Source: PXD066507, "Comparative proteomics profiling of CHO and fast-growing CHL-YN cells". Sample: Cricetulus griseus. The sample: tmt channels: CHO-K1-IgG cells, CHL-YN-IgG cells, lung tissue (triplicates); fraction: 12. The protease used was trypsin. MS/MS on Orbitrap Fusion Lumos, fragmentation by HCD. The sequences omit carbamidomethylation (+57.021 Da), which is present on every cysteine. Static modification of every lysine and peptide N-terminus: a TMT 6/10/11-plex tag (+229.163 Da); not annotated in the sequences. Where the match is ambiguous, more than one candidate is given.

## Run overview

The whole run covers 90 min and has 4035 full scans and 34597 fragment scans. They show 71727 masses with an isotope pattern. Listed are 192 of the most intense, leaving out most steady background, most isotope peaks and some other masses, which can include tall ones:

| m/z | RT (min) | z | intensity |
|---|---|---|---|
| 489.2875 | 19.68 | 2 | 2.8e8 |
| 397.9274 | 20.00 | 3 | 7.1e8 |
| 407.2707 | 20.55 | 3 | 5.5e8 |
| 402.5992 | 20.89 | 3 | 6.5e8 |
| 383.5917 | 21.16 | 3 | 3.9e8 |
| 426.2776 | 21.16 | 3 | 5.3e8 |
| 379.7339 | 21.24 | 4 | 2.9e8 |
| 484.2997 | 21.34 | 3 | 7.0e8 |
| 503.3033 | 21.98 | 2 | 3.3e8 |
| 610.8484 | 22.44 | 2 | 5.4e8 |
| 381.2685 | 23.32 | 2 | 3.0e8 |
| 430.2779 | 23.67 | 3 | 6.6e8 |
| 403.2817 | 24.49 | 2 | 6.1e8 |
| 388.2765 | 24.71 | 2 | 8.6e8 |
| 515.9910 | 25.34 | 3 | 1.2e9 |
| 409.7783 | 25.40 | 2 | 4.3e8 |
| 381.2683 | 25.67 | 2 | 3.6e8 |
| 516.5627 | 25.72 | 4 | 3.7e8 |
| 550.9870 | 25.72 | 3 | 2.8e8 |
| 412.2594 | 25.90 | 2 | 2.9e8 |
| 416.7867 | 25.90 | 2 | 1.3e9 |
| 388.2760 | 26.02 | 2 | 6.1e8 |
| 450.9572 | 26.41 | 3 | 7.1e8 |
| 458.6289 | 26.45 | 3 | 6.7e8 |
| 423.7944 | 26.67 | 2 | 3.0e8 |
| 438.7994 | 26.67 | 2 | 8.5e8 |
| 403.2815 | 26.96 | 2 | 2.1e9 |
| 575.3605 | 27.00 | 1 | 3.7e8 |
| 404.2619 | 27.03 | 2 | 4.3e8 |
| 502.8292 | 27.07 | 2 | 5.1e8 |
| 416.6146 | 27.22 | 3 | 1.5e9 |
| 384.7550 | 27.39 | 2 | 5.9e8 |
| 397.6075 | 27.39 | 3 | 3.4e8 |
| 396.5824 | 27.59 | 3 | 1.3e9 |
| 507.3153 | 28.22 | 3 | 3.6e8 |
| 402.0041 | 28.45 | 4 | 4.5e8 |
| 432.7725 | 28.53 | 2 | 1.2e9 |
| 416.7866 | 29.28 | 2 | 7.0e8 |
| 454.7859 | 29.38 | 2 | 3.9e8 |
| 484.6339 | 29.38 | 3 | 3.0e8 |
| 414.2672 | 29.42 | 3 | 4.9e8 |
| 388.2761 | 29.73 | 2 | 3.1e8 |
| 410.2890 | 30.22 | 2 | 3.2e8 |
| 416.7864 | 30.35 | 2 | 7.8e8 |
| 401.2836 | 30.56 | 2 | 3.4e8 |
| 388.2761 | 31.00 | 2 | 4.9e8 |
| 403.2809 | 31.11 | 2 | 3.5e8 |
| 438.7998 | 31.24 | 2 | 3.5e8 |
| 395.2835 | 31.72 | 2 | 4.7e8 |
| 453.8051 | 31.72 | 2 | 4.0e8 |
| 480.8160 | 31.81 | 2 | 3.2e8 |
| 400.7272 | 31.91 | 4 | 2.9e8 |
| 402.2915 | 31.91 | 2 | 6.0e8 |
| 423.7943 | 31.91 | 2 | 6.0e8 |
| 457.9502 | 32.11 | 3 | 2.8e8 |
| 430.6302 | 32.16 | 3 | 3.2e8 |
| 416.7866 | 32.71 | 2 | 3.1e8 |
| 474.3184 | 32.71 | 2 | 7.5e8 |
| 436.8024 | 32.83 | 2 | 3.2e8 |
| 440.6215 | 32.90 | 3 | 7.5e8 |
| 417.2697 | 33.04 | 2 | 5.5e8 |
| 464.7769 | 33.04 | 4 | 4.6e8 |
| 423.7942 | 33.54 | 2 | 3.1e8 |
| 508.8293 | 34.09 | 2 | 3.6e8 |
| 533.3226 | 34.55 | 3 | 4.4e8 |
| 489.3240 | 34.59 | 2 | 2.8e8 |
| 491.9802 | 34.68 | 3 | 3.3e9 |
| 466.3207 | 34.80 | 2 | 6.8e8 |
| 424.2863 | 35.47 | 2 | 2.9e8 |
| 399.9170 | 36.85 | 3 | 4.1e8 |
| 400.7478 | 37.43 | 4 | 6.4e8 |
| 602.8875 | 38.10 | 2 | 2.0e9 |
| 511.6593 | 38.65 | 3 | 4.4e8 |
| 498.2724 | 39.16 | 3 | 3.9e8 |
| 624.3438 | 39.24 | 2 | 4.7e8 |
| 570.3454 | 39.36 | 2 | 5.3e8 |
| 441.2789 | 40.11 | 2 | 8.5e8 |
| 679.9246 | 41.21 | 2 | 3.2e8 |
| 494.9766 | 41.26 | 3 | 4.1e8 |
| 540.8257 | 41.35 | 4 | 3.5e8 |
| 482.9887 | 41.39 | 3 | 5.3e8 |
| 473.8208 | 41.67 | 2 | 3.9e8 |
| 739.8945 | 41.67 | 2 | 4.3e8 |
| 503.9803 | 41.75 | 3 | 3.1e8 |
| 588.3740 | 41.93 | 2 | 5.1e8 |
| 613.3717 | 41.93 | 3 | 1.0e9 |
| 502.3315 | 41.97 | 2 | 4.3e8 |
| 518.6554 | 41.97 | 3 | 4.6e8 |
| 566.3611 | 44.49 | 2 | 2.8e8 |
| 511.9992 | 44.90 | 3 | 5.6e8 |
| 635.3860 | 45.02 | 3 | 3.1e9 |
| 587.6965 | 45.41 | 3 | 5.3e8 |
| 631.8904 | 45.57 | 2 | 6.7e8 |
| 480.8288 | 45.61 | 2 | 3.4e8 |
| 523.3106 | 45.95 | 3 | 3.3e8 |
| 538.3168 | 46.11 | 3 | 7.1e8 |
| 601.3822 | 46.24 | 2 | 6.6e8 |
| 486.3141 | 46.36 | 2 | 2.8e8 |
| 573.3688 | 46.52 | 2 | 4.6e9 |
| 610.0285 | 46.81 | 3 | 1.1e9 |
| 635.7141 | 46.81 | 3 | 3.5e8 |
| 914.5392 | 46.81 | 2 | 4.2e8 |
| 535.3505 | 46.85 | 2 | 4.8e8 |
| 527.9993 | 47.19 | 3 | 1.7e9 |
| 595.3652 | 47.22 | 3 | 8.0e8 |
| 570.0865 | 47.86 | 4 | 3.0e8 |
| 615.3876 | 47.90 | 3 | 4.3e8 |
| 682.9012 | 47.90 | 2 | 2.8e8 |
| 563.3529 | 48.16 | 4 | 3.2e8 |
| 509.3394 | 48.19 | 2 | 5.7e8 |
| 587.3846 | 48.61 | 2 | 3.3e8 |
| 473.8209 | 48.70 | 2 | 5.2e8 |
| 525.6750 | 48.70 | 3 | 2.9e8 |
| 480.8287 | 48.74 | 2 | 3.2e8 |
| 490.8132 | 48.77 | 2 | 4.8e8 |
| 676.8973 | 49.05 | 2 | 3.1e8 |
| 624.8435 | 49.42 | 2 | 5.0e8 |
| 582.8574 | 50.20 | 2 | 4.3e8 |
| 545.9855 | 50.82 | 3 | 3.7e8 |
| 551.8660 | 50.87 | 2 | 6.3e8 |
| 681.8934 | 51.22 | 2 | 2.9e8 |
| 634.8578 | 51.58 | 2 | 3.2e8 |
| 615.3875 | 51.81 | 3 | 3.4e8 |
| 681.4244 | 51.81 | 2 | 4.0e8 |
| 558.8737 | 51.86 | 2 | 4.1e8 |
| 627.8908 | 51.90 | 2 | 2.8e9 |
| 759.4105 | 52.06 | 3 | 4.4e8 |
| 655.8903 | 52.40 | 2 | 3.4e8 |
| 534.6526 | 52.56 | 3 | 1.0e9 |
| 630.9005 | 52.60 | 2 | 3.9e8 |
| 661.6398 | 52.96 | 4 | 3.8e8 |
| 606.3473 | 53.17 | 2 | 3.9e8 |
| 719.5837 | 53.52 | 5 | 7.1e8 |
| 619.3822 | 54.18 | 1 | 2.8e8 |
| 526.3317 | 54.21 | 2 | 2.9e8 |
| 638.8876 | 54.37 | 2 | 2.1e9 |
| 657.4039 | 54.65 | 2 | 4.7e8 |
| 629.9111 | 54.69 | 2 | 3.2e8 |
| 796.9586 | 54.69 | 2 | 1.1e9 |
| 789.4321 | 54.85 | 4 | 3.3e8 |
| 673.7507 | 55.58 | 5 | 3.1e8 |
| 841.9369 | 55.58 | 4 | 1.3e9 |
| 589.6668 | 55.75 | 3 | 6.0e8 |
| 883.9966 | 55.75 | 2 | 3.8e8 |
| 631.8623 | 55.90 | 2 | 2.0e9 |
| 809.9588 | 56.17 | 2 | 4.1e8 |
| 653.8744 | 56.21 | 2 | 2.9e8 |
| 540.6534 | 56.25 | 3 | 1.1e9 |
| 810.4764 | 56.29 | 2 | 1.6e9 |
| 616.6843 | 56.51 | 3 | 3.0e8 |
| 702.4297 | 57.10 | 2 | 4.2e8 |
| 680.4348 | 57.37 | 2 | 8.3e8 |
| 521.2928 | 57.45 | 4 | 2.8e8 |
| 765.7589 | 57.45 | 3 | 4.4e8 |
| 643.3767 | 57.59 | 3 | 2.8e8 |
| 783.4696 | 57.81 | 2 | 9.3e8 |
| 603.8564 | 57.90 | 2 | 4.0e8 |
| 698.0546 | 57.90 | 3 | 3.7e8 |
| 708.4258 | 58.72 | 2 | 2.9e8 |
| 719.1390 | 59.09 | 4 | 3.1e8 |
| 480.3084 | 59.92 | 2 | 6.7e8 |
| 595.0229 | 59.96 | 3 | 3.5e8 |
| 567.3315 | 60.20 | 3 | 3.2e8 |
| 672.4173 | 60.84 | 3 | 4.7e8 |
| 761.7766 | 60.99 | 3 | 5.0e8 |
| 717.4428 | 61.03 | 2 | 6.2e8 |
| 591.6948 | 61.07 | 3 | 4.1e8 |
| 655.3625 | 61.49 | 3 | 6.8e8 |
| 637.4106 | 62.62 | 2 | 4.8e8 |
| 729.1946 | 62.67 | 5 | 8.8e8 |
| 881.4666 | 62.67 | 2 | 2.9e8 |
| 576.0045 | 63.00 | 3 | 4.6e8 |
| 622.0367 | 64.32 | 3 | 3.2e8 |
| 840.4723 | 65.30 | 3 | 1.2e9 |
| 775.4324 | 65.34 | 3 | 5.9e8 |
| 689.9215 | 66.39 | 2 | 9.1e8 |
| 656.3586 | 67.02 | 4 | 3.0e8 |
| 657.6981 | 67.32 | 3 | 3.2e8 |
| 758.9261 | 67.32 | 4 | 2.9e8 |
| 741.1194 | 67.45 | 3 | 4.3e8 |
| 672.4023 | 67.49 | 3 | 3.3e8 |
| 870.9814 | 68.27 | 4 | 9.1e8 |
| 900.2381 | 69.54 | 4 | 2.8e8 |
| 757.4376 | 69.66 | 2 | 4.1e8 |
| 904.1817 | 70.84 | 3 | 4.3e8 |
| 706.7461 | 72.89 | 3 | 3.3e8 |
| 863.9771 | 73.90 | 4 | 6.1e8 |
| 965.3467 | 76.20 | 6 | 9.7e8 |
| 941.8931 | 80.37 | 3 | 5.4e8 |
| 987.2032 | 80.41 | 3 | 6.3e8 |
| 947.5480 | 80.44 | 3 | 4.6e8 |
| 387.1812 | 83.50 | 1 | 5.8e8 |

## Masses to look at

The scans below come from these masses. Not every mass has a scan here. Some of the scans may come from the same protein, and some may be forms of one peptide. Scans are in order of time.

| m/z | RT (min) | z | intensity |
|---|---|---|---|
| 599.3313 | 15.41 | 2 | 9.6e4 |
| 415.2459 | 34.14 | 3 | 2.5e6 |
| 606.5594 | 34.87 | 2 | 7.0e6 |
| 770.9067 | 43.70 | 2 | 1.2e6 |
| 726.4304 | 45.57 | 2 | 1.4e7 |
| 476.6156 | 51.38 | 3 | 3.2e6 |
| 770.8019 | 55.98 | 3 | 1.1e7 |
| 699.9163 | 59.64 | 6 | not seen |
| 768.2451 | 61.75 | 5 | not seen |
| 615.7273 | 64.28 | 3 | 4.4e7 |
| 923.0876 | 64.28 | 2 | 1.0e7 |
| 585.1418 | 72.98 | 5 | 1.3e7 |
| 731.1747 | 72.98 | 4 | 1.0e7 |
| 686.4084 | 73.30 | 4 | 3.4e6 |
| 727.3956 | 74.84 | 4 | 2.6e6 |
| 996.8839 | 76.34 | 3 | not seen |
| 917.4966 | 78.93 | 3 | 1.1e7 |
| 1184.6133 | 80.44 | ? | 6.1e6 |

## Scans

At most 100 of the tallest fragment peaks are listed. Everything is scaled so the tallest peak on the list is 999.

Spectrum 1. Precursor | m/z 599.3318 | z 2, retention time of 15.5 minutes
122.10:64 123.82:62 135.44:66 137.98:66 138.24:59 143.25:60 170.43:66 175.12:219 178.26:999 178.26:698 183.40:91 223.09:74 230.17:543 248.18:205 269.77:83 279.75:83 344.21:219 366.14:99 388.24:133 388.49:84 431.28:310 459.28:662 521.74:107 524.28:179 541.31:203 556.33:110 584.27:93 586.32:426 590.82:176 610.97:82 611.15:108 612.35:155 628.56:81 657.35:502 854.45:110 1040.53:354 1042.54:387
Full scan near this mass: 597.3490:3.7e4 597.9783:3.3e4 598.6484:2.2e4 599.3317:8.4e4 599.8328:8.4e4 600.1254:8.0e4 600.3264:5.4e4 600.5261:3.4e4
Suggested sequence: NQNAPPATR
Probability: 0.95
Lower-ranked matches: none in contention
Source protein: SET binding factor 2 (Sbf2, A0A8C2N0Y2)
Marked peaks: y1 (175.12), cleaved tag (230.17), b1 (344.21), y5-NH3 (524.28), y5 (541.31), b3 (586.32), prec-NH3++ (590.82), y6 (612.35), b4 (657.35), y8 (854.45)

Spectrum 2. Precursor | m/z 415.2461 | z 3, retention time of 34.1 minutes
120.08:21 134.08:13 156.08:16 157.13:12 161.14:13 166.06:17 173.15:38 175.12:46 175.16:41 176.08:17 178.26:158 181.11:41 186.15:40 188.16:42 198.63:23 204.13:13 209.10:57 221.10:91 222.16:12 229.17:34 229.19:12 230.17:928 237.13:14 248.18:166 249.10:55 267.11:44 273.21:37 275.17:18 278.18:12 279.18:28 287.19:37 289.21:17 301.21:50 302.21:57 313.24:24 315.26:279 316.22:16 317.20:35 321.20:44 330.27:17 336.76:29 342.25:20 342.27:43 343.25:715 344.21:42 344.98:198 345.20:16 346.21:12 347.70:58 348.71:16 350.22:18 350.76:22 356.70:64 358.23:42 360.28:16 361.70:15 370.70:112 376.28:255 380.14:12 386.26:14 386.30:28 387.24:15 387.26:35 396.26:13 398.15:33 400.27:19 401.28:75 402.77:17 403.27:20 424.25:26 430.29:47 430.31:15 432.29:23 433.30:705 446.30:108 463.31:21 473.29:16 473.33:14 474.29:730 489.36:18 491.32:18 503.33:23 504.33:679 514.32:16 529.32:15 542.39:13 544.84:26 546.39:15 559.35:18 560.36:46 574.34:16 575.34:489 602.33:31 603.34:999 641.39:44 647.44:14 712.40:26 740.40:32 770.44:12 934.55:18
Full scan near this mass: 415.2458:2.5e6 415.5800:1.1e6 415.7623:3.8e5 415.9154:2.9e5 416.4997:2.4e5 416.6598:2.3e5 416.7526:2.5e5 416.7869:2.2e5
Suggested sequence: IMEHAGK
Probability: 0.99
Lower-ranked matches: none in contention
Source protein: U5 small nuclear ribonucleoprotein 200 kDa helicase (Snrnp200, A0A8C2MZ99)
Marked peaks: int. HA-CO (181.11), int. HA (209.10), cleaved tag (230.17), int. EH-H2O (249.10), int. EH (267.11), a1 (315.26), y4++ (321.20), b1 (343.25), b4-H2O++ (361.70), b4++ (370.70), y1 (376.28), int. MEH-H2O (380.14), int. MEH (398.15), y2 (433.30), a2 (446.30), b2 (474.29), y3 (504.33), a3 (575.34), b3 (603.34), y4 (641.39), a4 (712.40), b4 (740.40), y5 (770.44)

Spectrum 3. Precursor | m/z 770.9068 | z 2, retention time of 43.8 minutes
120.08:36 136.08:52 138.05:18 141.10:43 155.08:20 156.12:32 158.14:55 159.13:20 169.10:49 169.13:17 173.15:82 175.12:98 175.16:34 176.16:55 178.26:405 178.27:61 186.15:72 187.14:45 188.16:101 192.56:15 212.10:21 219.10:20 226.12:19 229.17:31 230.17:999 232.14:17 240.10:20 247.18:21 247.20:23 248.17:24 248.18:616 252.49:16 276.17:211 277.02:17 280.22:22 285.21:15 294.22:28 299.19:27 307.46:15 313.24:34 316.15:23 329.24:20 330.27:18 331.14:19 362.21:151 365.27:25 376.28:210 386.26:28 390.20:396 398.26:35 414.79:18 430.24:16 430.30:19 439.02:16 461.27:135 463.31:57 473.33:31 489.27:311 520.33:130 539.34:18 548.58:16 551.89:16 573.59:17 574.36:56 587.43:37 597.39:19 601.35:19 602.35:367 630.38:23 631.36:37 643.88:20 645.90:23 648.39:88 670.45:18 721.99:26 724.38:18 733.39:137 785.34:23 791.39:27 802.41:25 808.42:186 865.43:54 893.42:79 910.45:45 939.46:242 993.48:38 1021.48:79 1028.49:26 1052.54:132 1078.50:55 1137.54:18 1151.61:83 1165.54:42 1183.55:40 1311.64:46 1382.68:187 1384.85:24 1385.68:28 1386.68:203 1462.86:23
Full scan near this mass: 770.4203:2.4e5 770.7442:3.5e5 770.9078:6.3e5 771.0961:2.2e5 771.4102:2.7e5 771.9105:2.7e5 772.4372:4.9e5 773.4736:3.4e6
Suggested sequence: CVIMCQGSK
Probability: 0.99
Lower-ranked matches: none in contention
Source protein: U5 small nuclear ribonucleoprotein 200 kDa helicase (Snrnp200, A0A8C2MZ99)
Marked peaks: cleaved tag (230.17), a1 (362.21), y1 (376.28), b1 (390.20), a2 (461.27), y2 (463.31), b2 (489.27), y3 (520.33), a3 (574.36), b3 (602.35), y4-H2O (630.38), y4-NH3 (631.36), y4 (648.39), b4 (733.39), y5-NH3 (791.39), y5 (808.42), a5 (865.43), b5 (893.42), y6 (939.46), a6 (993.48), b6 (1021.48), y7 (1052.54), b7 (1078.50), a8 (1137.54), y8 (1151.61), b8 (1165.54)

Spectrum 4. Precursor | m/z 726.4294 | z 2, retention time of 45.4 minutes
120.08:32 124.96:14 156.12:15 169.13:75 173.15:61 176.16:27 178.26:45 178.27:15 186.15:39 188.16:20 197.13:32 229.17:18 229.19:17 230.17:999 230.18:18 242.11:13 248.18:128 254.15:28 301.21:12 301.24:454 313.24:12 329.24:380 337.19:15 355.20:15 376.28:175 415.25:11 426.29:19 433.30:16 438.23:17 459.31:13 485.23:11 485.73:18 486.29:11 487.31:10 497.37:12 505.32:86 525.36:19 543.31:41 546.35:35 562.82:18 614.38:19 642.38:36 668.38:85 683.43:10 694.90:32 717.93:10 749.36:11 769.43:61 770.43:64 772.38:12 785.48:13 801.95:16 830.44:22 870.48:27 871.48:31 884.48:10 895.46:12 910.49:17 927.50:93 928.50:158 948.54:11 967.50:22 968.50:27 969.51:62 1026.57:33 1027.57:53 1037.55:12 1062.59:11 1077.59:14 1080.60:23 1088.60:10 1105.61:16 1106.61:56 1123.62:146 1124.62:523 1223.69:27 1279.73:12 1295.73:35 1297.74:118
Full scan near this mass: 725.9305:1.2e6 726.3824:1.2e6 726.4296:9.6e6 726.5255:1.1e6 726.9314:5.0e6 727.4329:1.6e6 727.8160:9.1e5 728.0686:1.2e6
Suggested sequence: VPVGTTYEK
Probability: 0.99
Lower-ranked matches: none in contention
Source protein: Signal recognition particle receptor subunit beta (LOC100767241, A0A9J7JXU9)
Marked peaks: cleaved tag (230.17), int. PVG (254.15), a1 (301.24), b1 (329.24), int. PVGT (355.20), y1 (376.28), b2 (426.29), y2-H2O (487.31), a3 (497.37), y2 (505.32), b3 (525.36), y3 (668.38), b5 (683.43), y4 (769.43), y5 (870.48), y6 (927.50), y7 (1026.57), y8-H2O (1105.61), y8 (1123.62)

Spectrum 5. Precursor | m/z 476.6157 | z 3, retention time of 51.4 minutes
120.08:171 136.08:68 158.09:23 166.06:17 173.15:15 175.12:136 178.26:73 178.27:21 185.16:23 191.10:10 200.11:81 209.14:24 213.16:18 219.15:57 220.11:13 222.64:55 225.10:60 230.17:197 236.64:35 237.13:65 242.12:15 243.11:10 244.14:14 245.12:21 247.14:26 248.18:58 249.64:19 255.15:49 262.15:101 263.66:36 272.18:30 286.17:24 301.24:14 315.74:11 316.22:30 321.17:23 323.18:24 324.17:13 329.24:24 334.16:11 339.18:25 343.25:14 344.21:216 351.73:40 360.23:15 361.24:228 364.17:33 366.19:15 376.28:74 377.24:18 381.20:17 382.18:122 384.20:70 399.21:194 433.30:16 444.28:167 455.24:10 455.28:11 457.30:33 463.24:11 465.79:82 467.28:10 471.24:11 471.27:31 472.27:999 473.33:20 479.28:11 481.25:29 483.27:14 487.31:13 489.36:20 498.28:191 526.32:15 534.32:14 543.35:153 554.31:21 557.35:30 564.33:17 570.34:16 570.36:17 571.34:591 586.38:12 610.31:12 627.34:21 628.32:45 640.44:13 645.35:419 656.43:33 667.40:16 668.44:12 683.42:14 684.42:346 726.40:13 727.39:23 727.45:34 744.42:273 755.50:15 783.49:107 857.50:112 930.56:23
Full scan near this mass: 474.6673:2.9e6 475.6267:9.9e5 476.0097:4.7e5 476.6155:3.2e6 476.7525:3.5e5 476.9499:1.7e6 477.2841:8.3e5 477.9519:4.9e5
Suggested sequence: NQVLVFVHSR
Probability: 0.99
Lower-ranked matches: none in contention
Source protein: U5 small nuclear ribonucleoprotein 200 kDa helicase (Snrnp200, A0A8C2MZ99)
Marked peaks: imm F (120.08), y1-NH3 (158.09), y1 (175.12), int. VL-CO (185.16), y3-H2O++ (191.10), y3++ (200.11), int. VH-CO (209.14), int. VL (213.16), int. VF-CO (219.15), int. HS (225.10), cleaved tag (230.17), int. VH (237.13), y2-H2O (244.14), y2-NH3 (245.12), int. VF (247.14), y4++ (249.64), y2 (262.15), a1 (316.22), y5++ (323.18), int. VHS (324.17), b1 (344.21), int. LVF (360.23), y3-H2O (381.20), y3-NH3 (382.18), int. FVH (384.20), y3 (399.21), a2 (444.28), b2-NH3 (455.24), int. FVHS (471.24), b2 (472.27), y4-NH3 (481.25), int. VFVH (483.27), y4 (498.28), a3 (543.35), b3-NH3 (554.31), b3 (571.34), y5-H2O (627.34), y5-NH3 (628.32), y5 (645.35), a4 (656.43), b4-NH3 (667.40), b4 (684.42), y6-H2O (726.40), y6-NH3 (727.39), y6 (744.42), a5 (755.50), b5 (783.49), y7 (857.50), b6 (930.56)

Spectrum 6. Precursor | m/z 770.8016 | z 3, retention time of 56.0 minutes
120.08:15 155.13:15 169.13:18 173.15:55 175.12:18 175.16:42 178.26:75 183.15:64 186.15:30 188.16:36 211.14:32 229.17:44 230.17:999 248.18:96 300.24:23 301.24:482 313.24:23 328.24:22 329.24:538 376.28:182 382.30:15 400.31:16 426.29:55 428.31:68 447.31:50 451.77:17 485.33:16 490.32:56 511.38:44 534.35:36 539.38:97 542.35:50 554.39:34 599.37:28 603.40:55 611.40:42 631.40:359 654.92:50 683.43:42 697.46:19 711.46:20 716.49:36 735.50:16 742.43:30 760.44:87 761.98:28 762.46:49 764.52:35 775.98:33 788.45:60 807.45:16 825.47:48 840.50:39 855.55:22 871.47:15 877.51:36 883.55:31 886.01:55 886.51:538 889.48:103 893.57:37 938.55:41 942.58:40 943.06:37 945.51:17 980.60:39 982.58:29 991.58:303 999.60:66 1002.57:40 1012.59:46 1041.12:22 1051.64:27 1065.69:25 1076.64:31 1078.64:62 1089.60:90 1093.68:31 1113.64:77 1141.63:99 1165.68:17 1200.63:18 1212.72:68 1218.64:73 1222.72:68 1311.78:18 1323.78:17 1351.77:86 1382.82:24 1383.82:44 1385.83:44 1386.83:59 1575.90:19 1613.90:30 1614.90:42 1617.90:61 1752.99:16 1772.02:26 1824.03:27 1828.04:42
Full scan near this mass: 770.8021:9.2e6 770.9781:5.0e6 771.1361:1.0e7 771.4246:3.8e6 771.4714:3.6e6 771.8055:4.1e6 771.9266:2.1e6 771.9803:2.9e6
Suggested sequence: VPIPVKESIEEPSAK
Probability: 0.99
Lower-ranked matches: none in contention
Source protein: U5 small nuclear ribonucleoprotein 200 kDa helicase (Snrnp200, A0A8C2MZ99)
Marked peaks: int. PI-CO (183.15), int. PI (211.14), cleaved tag (230.17), a1 (301.24), b1 (329.24), y1 (376.28), b2 (426.29), y2 (447.31), a3 (511.38), y3 (534.35), b3 (539.38), int. PVK (554.39), b7++ (611.40), y4 (631.40), b8++ (654.92), int. PVKE (683.43), b9++ (711.46), b5 (735.50), y5-H2O (742.43), y5 (760.44), int. PIPVK (764.52), b10++ (775.98), y10++ (788.45), b11++ (840.50), y6-H2O (871.47), y12-H2O++ (877.51), int. PVKESI (883.55), y12++ (886.51), y6 (889.48), int. PIPVKE (893.57), y13++ (943.06), y14-H2O++ (982.58), y14++ (991.58), y7 (1002.57), y8 (1089.60), y9-H2O (1200.63), y9 (1218.64), y10 (1575.90), y12 (1772.02)

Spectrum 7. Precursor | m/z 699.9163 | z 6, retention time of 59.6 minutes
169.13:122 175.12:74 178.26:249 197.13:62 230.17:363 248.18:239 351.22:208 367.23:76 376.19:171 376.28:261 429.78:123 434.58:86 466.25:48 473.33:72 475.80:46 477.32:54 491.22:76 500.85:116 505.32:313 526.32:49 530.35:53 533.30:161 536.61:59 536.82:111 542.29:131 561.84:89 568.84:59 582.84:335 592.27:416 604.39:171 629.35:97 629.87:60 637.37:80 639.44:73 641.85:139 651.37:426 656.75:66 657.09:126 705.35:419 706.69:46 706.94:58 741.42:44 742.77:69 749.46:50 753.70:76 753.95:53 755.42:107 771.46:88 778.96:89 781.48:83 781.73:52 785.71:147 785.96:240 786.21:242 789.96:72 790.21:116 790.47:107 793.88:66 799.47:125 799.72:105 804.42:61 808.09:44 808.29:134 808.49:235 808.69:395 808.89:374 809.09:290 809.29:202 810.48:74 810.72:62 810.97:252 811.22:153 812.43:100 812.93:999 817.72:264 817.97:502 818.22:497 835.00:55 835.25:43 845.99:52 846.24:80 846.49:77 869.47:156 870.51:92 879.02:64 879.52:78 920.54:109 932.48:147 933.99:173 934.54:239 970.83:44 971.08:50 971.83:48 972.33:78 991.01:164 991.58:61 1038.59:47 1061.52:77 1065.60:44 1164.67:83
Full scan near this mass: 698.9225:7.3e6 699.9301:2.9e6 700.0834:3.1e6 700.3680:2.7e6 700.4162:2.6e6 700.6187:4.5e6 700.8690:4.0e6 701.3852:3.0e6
Suggested sequence: KGYEEVHVPALKPKPFGSEEQLLPVEK
Probability: 0.90
Lower-ranked matches: none in contention
Source protein: U5 small nuclear ribonucleoprotein 200 kDa helicase (Snrnp200, A0A8C2MZ99)
Marked peaks: cleaved tag (230.17), y4++ (351.22), y1 (376.28), b7+++ (434.58), y2 (505.32), b5++ (533.30), b6++ (582.84), y3 (604.39), b7++ (651.37), b5 (1065.60), b6 (1164.67)

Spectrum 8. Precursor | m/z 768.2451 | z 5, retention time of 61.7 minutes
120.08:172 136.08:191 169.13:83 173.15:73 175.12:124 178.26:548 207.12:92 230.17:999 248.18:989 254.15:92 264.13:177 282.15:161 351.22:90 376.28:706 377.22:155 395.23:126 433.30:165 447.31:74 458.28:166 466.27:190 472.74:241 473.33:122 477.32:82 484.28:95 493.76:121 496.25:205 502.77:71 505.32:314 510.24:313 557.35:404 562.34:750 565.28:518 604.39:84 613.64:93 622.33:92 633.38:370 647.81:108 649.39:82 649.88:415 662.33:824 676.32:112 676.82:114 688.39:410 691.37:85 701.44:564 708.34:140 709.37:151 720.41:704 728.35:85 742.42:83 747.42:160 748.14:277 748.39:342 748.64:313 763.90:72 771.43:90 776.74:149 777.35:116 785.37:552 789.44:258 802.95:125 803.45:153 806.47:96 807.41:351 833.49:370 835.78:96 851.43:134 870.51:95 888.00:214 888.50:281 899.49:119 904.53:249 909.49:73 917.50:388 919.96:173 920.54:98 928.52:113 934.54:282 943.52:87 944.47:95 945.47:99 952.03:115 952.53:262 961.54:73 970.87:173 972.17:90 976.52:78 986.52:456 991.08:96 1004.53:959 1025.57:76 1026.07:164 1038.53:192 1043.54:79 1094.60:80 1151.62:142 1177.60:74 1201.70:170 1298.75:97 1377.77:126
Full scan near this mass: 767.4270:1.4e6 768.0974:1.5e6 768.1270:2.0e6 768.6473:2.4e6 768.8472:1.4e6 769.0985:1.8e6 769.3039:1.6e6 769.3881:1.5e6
Compared with scan 7, the neutral mass is about 357.27 Da lighter. Recurring here: that scan's y1, y2, y3 and y4++. Shifted by that mass, divided by the ion's charge: that scan's b5 to 708.34 (b4 here), b6 to 807.41 (b5 here), b7++ to 472.74 (b6++ here).
Suggested sequence: GYEEVHVPALKPKPFGSEEQLLPVEK
Probability: 0.90
Lower-ranked matches: none in contention
Source protein: U5 small nuclear ribonucleoprotein 200 kDa helicase (Snrnp200, A0A8C2MZ99)
Marked peaks: imm F (120.08), imm Y (136.08), cleaved tag (230.17), y4++ (351.22), y1 (376.28), b6++ (472.74), y2 (505.32), y3 (604.39), y4 (701.44), b4 (708.34), y12++ (802.95), y12++ M+1 (803.45), b5 (807.41), b6 (944.47), b6 M+1 (945.47), b20+++ (970.87), b7 (1043.54)

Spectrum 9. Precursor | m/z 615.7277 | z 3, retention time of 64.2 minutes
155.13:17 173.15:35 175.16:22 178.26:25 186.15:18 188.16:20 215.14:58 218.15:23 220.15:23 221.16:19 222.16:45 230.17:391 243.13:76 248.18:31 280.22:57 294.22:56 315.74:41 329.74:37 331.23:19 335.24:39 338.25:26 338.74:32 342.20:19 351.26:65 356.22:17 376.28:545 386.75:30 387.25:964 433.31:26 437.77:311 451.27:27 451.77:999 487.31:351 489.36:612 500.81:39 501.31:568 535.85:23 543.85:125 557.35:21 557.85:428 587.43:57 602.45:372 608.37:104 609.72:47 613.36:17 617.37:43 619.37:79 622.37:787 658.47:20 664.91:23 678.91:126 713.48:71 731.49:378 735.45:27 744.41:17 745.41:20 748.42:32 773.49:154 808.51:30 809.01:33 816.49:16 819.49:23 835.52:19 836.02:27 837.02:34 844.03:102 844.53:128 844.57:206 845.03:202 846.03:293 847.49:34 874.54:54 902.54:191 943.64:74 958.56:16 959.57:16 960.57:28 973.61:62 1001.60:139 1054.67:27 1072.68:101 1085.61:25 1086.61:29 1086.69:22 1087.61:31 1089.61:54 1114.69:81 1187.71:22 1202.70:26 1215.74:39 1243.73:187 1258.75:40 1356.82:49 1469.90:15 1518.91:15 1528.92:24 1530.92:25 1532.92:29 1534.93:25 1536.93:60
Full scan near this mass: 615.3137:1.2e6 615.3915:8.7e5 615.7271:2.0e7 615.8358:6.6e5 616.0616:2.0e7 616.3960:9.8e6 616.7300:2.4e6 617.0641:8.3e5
Suggested sequence: KADEVLEILK
Probability: 0.99
Lower-ranked matches: none in contention
Source protein: U5 small nuclear ribonucleoprotein 200 kDa helicase (Snrnp200, A0A8C2MZ99)
Marked peaks: int. LE-CO (215.14), cleaved tag (230.17), int. LE (243.13), b1++ (294.22), b2++ (329.74), int. EVL (342.20), int. LEI (356.22), y1 (376.28), b3++ (387.25), b4++ (451.77), y2 (489.36), b5++ (501.31), b6++ (557.85), b1 (587.43), y3 (602.45), prec-H2O+++ (609.72), b7-H2O++ (613.36), b7++ (622.37), b2 (658.47), b8++ (678.91), y4-H2O (713.48), y4 (731.49), b9++ (735.45), b3 (773.49), y5 (844.57), a4 (874.54), b4 (902.54), y6 (943.64), a5 (973.61), b5 (1001.60), y7-H2O (1054.67), y7 (1072.68), a6 (1086.69), b6 (1114.69), y8 (1187.71), a7 (1215.74), b7 (1243.73), y9 (1258.75), b8 (1356.82), b9 (1469.90)

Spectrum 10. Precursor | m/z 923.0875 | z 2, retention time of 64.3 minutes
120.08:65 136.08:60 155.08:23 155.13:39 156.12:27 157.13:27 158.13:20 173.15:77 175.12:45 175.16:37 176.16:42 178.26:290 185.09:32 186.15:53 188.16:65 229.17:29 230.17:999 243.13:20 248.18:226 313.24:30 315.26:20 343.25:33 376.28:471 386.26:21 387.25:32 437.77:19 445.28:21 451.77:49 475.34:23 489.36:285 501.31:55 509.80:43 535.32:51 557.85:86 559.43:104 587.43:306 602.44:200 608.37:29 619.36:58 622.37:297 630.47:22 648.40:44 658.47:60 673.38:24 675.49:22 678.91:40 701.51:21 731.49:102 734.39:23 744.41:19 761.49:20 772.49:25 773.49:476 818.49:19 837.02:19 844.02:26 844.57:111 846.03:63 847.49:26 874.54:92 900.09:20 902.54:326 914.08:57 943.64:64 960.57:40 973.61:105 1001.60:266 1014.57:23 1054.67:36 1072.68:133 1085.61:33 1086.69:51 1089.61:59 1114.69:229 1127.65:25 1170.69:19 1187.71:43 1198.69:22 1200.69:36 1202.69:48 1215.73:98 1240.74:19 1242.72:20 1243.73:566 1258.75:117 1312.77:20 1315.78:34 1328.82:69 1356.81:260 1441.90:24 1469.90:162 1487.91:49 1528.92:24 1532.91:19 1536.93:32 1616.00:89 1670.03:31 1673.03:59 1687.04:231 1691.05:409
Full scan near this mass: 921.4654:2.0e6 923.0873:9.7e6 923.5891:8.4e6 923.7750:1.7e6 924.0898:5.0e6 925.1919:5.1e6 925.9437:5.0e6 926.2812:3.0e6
Same neutral mass as scan 9, in a different charge state and at about the same time. The peaks in common include that scan's y2, y3, y4, y5, y6, y7, y8 and y9.
Suggested sequence: KADEVLEILK
Probability: 0.99
Lower-ranked matches: none in contention
Source protein: U5 small nuclear ribonucleoprotein 200 kDa helicase (Snrnp200, A0A8C2MZ99)
Marked peaks: cleaved tag (230.17), int. LE (243.13), y1 (376.28), y2 (489.36), b5++ (501.31), b6++ (557.85), a1 (559.43), b1 (587.43), y3 (602.44), b7++ (622.37), a2 (630.47), b2 (658.47), b8++ (678.91), y4 (731.49), b3 (773.49), y5 (844.57), a4 (874.54), b4 (902.54), prec-H2O++ (914.08), y6 (943.64), a5 (973.61), b5 (1001.60), y7-H2O (1054.67), y7 (1072.68), a6 (1086.69), b6 (1114.69), y8-NH3 (1170.69), y8 (1187.71), a7 (1215.73), y9-H2O (1240.74), b7 (1243.73), y9 (1258.75), a8 (1328.82), b8 (1356.81), a9 (1441.90), b9 (1469.90)

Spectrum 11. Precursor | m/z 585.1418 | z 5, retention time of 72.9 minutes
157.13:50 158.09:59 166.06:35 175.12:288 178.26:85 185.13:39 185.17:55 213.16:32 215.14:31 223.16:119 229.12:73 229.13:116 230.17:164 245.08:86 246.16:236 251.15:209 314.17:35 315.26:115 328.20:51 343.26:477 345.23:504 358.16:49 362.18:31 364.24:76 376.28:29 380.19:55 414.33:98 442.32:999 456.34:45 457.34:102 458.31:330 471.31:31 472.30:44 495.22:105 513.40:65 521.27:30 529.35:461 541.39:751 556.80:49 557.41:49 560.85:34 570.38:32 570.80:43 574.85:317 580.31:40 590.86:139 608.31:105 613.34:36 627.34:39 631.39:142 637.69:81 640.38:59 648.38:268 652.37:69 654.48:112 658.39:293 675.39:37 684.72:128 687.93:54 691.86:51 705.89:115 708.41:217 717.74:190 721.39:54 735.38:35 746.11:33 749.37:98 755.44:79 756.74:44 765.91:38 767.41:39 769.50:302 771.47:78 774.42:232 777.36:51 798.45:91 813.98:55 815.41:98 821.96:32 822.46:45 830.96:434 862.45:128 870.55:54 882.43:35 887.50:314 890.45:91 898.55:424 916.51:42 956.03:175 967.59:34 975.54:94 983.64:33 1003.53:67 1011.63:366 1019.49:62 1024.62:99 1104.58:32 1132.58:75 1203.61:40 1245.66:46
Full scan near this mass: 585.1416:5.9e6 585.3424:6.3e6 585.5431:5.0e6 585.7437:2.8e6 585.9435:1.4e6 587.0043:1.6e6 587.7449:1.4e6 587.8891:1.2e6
Suggested sequence: LVVLDEIHLLHDDRGPVLEALVAR
Probability: 0.99
Lower-ranked matches: none in contention
Source protein: U5 small nuclear ribonucleoprotein 200 kDa helicase (Snrnp200, A0A8C2MZ99)
Marked peaks: int. AL-CO (157.13), y1-NH3 (158.09), y1 (175.12), int. AL (185.13), int. VL-CO (185.17), int. VL (213.16), int. IH-CO (223.16), int. LD (229.12), y2-NH3 (229.13), cleaved tag (230.17), int. DE (245.08), y2 (246.16), int. IH (251.15), int. LEA (314.17), a1 (315.26), y3-NH3 (328.20), b1 (343.26), y3 (345.23), int. LDE (358.16), int. EIH-H2O (362.18), int. IHL (364.24), int. EIH (380.19), a2 (414.33), b2 (442.32), y4 (458.31), int. DEIH (495.22), a3 (513.40), y5 (529.35), b3 (541.39), b8++ (574.85), y11++ (590.86), b9++ (631.39), y17+++ (637.69), y6-H2O (640.38), y12++ (648.38), b15+++ (652.37), b4 (654.48), y6 (658.39), y18+++ (675.39), b16+++ (684.72), b10++ (687.93), y13++ (705.89), b17+++ (717.74), b18+++ (755.44), y20+++ (756.74), y14-NH3++ (765.91), b5 (769.50), y7 (771.47), y14++ (774.42), b19+++ (798.45), b12++ (813.98), y15-H2O++ (821.96), y15-H2O++ M+1 (822.46), y15++ (830.96), y8 (870.55), y16++ (887.50), b6 (898.55), y17++ (956.03), y9 (967.59), a7 (983.64), b7 (1011.63), y10 (1024.62)

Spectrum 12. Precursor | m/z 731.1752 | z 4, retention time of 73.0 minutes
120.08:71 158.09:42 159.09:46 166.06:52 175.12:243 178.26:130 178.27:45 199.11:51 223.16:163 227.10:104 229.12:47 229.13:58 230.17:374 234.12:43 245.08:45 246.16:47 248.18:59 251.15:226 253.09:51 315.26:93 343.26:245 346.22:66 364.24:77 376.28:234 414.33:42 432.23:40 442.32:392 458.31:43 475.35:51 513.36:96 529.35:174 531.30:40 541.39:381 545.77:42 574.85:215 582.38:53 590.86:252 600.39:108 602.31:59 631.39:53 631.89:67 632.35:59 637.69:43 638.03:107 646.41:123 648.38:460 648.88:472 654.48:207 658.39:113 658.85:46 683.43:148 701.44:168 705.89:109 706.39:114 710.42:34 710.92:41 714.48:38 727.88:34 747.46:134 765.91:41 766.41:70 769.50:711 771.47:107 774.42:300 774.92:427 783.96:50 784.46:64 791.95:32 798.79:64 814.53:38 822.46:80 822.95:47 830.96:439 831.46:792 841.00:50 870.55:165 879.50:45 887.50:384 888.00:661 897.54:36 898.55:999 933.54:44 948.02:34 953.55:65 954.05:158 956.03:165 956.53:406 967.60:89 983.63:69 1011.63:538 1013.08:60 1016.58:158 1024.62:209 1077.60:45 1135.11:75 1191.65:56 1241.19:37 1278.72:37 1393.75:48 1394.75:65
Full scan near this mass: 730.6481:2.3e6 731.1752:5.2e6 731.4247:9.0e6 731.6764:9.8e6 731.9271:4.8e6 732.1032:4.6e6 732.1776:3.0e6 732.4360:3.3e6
Same neutral mass as scan 11, at another charge and at about the same time. Recurring here: scan 11's y11++, y12++, y13++, y14++, y15++, y16++, y17++ and y17+++.
Suggested sequence: LVVLDEIHLLHDDRGPVLEALVAR
Probability: 0.99
Lower-ranked matches: none in contention
Source protein: U5 small nuclear ribonucleoprotein 200 kDa helicase (Snrnp200, A0A8C2MZ99)
Marked peaks: y1-NH3 (158.09), y1 (175.12), int. IH-CO (223.16), int. LD (229.12), y2-NH3 (229.13), cleaved tag (230.17), int. DE (245.08), y2 (246.16), int. IH (251.15), int. HD (253.09), a1 (315.26), b1 (343.26), int. IHL (364.24), a2 (414.33), b2 (442.32), y4 (458.31), y5 (529.35), b3 (541.39), b8++ (574.85), y11++ (590.86), b9++ (631.39), b9++ M+1 (631.89), y17+++ (637.69), y12++ (648.38), y12++ M+1 (648.88), b4 (654.48), y6 (658.39), y13++ (705.89), y13++ M+1 (706.39), b11-H2O++ (747.46), y14-NH3++ (765.91), y14-NH3++ M+1 (766.41), b5 (769.50), y7 (771.47), y14++ (774.42), y14++ M+1 (774.92), y15++ (830.96), y15++ M+1 (831.46), y8 (870.55), y16++ (887.50), y16++ M+1 (888.00), b6 (898.55), y17++ (956.03), y9 (967.60), a7 (983.63), b7 (1011.63), y10 (1024.62), y12-NH3 (1278.72), y13-NH3 (1393.75), y13-NH3 M+1 (1394.75)

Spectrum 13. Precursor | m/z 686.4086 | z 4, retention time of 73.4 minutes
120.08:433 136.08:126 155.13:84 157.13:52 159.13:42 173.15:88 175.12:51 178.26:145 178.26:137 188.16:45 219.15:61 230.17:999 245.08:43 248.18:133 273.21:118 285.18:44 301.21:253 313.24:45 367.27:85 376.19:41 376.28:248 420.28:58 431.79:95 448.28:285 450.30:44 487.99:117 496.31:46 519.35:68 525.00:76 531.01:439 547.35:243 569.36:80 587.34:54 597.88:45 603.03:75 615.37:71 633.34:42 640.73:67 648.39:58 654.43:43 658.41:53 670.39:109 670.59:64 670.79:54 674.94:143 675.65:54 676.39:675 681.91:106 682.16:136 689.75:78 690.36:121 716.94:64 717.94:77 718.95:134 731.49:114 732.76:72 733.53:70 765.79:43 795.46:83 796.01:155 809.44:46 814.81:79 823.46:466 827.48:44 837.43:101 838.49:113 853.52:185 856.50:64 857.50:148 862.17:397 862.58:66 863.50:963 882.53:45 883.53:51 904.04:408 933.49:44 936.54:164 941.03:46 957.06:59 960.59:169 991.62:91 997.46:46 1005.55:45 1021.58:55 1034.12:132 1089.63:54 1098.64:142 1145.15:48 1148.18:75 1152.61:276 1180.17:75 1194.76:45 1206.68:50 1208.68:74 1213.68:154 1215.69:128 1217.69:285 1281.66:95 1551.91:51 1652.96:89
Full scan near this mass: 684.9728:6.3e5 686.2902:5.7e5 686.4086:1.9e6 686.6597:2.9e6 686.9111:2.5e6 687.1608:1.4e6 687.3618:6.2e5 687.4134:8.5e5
Suggested sequence: AFVEFLTDEIKEEKK
Probability: 0.99
Lower-ranked matches: none in contention
Source protein: Complement component 1 Q subcomponent-binding protein, mitochondrial (C1qbp, A0A3L7GNH2)
Marked peaks: imm F (120.08), cleaved tag (230.17), int. DE (245.08), a1 (273.21), b1 (301.21), y2++ (367.27), int. FVE (376.19), y1 (376.28), a2 (420.28), y3++ (431.79), b2 (448.28), y5+++ (450.30), y6+++ (487.99), y4++ (496.31), a3 (519.35), y7+++ (531.01), b3 (547.35), y9+++ (603.03), y10+++ (640.73), a4 (648.39), y5++ (674.94), b4 (676.39), prec-H2O++++ (681.91), prec-NH3++++ (682.16), y11+++ (689.75), y6++ (731.49), y12+++ (732.76), y2 (733.53), y13+++ (765.79), a5 (795.46), y7++ (796.01), y14+++ (814.81), b5 (823.46), y8++ (853.52), y3 (862.58), y9++ (904.04), b6 (936.54), b12++ (941.03), y10++ (960.59), y4 (991.62), b13++ (1005.55), y11++ (1034.12), y12-H2O++ (1089.63), y12++ (1098.64), y13++ (1148.18), b8 (1152.61), b9 (1281.66)

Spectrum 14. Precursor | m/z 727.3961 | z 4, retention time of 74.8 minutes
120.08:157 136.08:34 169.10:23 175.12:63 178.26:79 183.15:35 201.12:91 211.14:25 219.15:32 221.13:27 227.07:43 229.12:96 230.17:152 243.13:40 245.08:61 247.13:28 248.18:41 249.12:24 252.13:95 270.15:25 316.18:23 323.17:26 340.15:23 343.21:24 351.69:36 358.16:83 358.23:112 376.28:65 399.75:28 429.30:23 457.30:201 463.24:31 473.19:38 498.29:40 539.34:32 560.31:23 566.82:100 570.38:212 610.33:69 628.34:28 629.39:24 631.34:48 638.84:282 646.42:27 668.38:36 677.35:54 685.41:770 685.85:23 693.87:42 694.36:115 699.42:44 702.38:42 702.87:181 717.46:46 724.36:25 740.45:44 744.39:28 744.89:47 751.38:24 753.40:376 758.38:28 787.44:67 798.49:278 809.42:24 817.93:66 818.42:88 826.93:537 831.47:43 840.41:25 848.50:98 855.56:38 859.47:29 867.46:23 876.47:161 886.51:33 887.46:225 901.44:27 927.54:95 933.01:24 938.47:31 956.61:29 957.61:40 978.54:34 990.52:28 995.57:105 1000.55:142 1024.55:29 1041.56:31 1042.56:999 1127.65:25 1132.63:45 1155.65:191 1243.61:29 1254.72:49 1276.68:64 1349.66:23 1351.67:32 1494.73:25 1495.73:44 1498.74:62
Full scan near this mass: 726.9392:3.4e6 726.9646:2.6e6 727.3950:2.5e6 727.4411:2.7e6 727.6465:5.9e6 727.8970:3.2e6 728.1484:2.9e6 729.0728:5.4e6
Suggested sequence: QVLDLEDLVFTQGSHFMANKR
Probability: 0.99
Lower-ranked matches: none in contention
Source protein: U5 small nuclear ribonucleoprotein 200 kDa helicase (Snrnp200, A0A8C2MZ99)
Marked peaks: imm F (120.08), y1 (175.12), int. LD-CO (201.12), int. FT-CO (221.13), int. ED-H2O (227.07), int. LD (229.12), cleaved tag (230.17), int. LE (243.13), int. ED (245.08), int. FT (249.12), int. DLE-H2O (340.15), int. DLE (358.16), b1 (358.23), a2 (429.30), b2 (457.30), int. DLED (473.19), y6++ (498.29), y7++ (566.82), b3 (570.38), y8++ (610.33), y3-NH3 (629.39), y9++ (638.84), y3 (646.42), b4-NH3 (668.38), b4 (685.41), y10-H2O++ (693.87), y10-NH3++ (694.36), y10++ (702.87), y4 (717.46), y11-H2O++ (744.39), y11-NH3++ (744.89), y11++ (753.40), b5 (798.49), y12-H2O++ (817.93), y12-NH3++ (818.42), y12++ (826.93), y5-NH3 (831.47), y5 (848.50), y13-H2O++ (867.46), y13++ (876.47), b6 (927.54), y14++ (933.01), y6-NH3 (978.54), y15++ (990.52), y6 (995.57), b7-H2O (1024.55), b7 (1042.56), a8 (1127.65), y7 (1132.63), b8 (1155.65), b9 (1254.72), y9 (1276.68)

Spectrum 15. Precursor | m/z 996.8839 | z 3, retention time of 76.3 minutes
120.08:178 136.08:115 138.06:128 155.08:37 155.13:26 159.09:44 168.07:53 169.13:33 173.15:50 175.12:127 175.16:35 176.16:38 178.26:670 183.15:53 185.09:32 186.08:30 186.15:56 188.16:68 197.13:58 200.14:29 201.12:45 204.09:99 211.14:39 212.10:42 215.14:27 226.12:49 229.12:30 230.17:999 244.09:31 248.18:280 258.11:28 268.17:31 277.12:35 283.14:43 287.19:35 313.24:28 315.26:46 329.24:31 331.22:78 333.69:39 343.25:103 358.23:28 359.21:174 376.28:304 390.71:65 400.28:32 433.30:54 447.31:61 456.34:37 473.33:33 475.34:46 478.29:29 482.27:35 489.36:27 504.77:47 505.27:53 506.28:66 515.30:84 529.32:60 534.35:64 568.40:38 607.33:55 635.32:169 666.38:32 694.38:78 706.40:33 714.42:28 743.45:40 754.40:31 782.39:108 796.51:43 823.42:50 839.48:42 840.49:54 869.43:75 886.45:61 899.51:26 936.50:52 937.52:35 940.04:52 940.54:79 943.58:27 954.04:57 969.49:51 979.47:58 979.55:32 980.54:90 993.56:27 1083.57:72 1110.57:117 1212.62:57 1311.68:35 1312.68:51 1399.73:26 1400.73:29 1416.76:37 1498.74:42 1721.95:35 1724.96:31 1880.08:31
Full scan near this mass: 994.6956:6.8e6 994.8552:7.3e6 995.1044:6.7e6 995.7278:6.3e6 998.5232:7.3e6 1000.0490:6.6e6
Suggested sequence: EFEFSQLPLKVEFLECSAK
Probability: 0.99
Lower-ranked matches: none in contention
Source protein: Signal recognition particle receptor subunit beta (LOC100767241, A0A9J7JXU9)
Marked peaks: imm F (120.08), cleaved tag (230.17), a1 (331.22), b1 (359.21), y1 (376.28), y2 (447.31), a2 (478.29), b2 (506.28), y3 (534.35), int. PLK (568.40), a3 (607.33), b3 (635.32), y4 (694.38), a4 (754.40), b4 (782.39), int. PLKVE (796.51), y5 (823.42), b10++ (839.48), b5 (869.43), y6 (936.50), y12++ (940.04), y12++ M+1 (940.54), int. PLKVEF (943.58), b6-H2O (979.47), y7 (1083.57), b7 (1110.57), y8 (1212.62), y9 (1311.68), y9 M+1 (1312.68)

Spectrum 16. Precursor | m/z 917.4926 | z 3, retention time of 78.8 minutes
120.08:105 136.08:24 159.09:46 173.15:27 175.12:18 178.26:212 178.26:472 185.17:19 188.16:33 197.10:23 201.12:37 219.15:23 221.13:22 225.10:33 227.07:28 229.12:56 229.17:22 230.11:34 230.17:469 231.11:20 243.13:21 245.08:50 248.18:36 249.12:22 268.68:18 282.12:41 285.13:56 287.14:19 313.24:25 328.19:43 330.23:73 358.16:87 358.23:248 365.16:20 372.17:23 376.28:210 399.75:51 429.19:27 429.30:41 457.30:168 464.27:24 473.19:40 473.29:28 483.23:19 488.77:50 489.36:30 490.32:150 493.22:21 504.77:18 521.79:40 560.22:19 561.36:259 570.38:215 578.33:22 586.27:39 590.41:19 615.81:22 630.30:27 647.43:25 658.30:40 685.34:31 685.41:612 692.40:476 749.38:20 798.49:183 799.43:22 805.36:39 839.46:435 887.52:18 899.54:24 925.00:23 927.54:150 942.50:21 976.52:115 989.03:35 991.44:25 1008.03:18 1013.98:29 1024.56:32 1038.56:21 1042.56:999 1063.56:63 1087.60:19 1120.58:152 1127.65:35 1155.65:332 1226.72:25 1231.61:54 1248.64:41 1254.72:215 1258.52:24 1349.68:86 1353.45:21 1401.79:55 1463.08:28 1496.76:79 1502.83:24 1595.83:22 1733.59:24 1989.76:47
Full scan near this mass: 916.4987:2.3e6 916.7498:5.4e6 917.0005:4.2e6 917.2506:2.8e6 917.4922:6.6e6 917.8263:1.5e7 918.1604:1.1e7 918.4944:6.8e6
Relative to scan 14, this peptide measures about 156.10 Da lighter. The peaks in common include scan 14's b2, b3, b4, b5, b6, b7, b8 and b9. Shifted by that mass: that scan's y3 to 490.32 (y2 here), y4 to 561.36 (y3 here), y5 to 692.40 (y4 here), y6 to 839.46 (y5 here), y7 to 976.52 (y6 here).
Suggested sequence: QVLDLEDLVFTQGSHFMANK
Probability: 0.99
Lower-ranked matches: none in contention
Source protein: U5 small nuclear ribonucleoprotein 200 kDa helicase (Snrnp200, A0A8C2MZ99)
Marked peaks: imm F (120.08), int. SH-CO (197.10), int. LD-CO (201.12), int. FT-CO (221.13), int. SH (225.10), int. ED-H2O (227.07), int. LD (229.12), int. TQ (230.11), cleaved tag (230.17), int. FT-H2O (231.11), int. LE (243.13), int. ED (245.08), int. FT (249.12), int. GSH (282.12), int. HF (285.13), int. TQG (287.14), int. VLD (328.19), a1 (330.23), int. DLE (358.16), b1 (358.23), int. SHF (372.17), y1 (376.28), int. GSHF (429.19), a2 (429.30), b2 (457.30), int. DLED (473.19), y2-NH3 (473.29), y6++ (488.77), y2 (490.32), y3 (561.36), b3 (570.38), y9-H2O++ (615.81), b4 (685.41), y4 (692.40), b5 (798.49), y5 (839.46), a6 (899.54), b6 (927.54), y6 (976.52), b7-H2O (1024.56), b7 (1042.56), y7 (1063.56), y8 (1120.58), a8 (1127.65), b8 (1155.65), a9 (1226.72), y9-NH3 (1231.61), y9 (1248.64), b9 (1254.72), y10 (1349.68), b10 (1401.79), y11 (1496.76), b11 (1502.83), y12 (1595.83)

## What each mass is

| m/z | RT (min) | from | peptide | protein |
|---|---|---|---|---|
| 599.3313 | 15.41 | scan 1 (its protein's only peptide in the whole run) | NQNAPPATR | Sbf2 (rests on one peptide) |
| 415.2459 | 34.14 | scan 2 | IMEHAGK | Snrnp200 |
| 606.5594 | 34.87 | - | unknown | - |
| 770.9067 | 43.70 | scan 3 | CVIMCQGSK | Snrnp200 |
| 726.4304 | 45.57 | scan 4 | VPVGTTYEK | Signal recognition particle receptor subunit beta (A0A9J7JXU9) |
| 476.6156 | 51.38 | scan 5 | NQVLVFVHSR | Snrnp200 |
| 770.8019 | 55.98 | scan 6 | VPIPVKESIEEPSAK | Snrnp200 |
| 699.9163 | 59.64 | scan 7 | KGYEEVHVPALKPKPFGSEEQLLPVEK | Snrnp200 |
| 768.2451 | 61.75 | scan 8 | GYEEVHVPALKPKPFGSEEQLLPVEK | Snrnp200 |
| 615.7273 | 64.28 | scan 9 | KADEVLEILK | Snrnp200 |
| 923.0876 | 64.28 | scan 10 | KADEVLEILK | Snrnp200 |
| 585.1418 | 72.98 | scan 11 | LVVLDEIHLLHDDRGPVLEALVAR | Snrnp200 |
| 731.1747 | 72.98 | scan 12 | LVVLDEIHLLHDDRGPVLEALVAR | Snrnp200 |
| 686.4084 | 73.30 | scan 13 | AFVEFLTDEIKEEKK | C1qbp |
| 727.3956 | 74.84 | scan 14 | QVLDLEDLVFTQGSHFMANKR | Snrnp200 |
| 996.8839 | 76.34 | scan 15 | EFEFSQLPLKVEFLECSAK | Signal recognition particle receptor subunit beta (A0A9J7JXU9) |
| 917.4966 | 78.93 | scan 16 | QVLDLEDLVFTQGSHFMANK | Snrnp200 |
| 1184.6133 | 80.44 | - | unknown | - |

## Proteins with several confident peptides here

- Scans 2, 3, 5, 6, 7, 8, 9, 10, 11, 12, 14 and 16: 10 peptides of U5 small nuclear ribonucleoprotein 200 kDa helicase (Snrnp200, A0A8C2MZ99). These scans cover residues 285-294, 407-427, 440-466, 611-634, 712-728, 1044-1058 and 1702-1710 of its 2137 residues.
- Scans 4 and 15: 2 peptides of Signal recognition particle receptor subunit beta (LOC100767241, A0A9J7JXU9). These scans cover residues 644-652 and 940-958 of its 980 residues.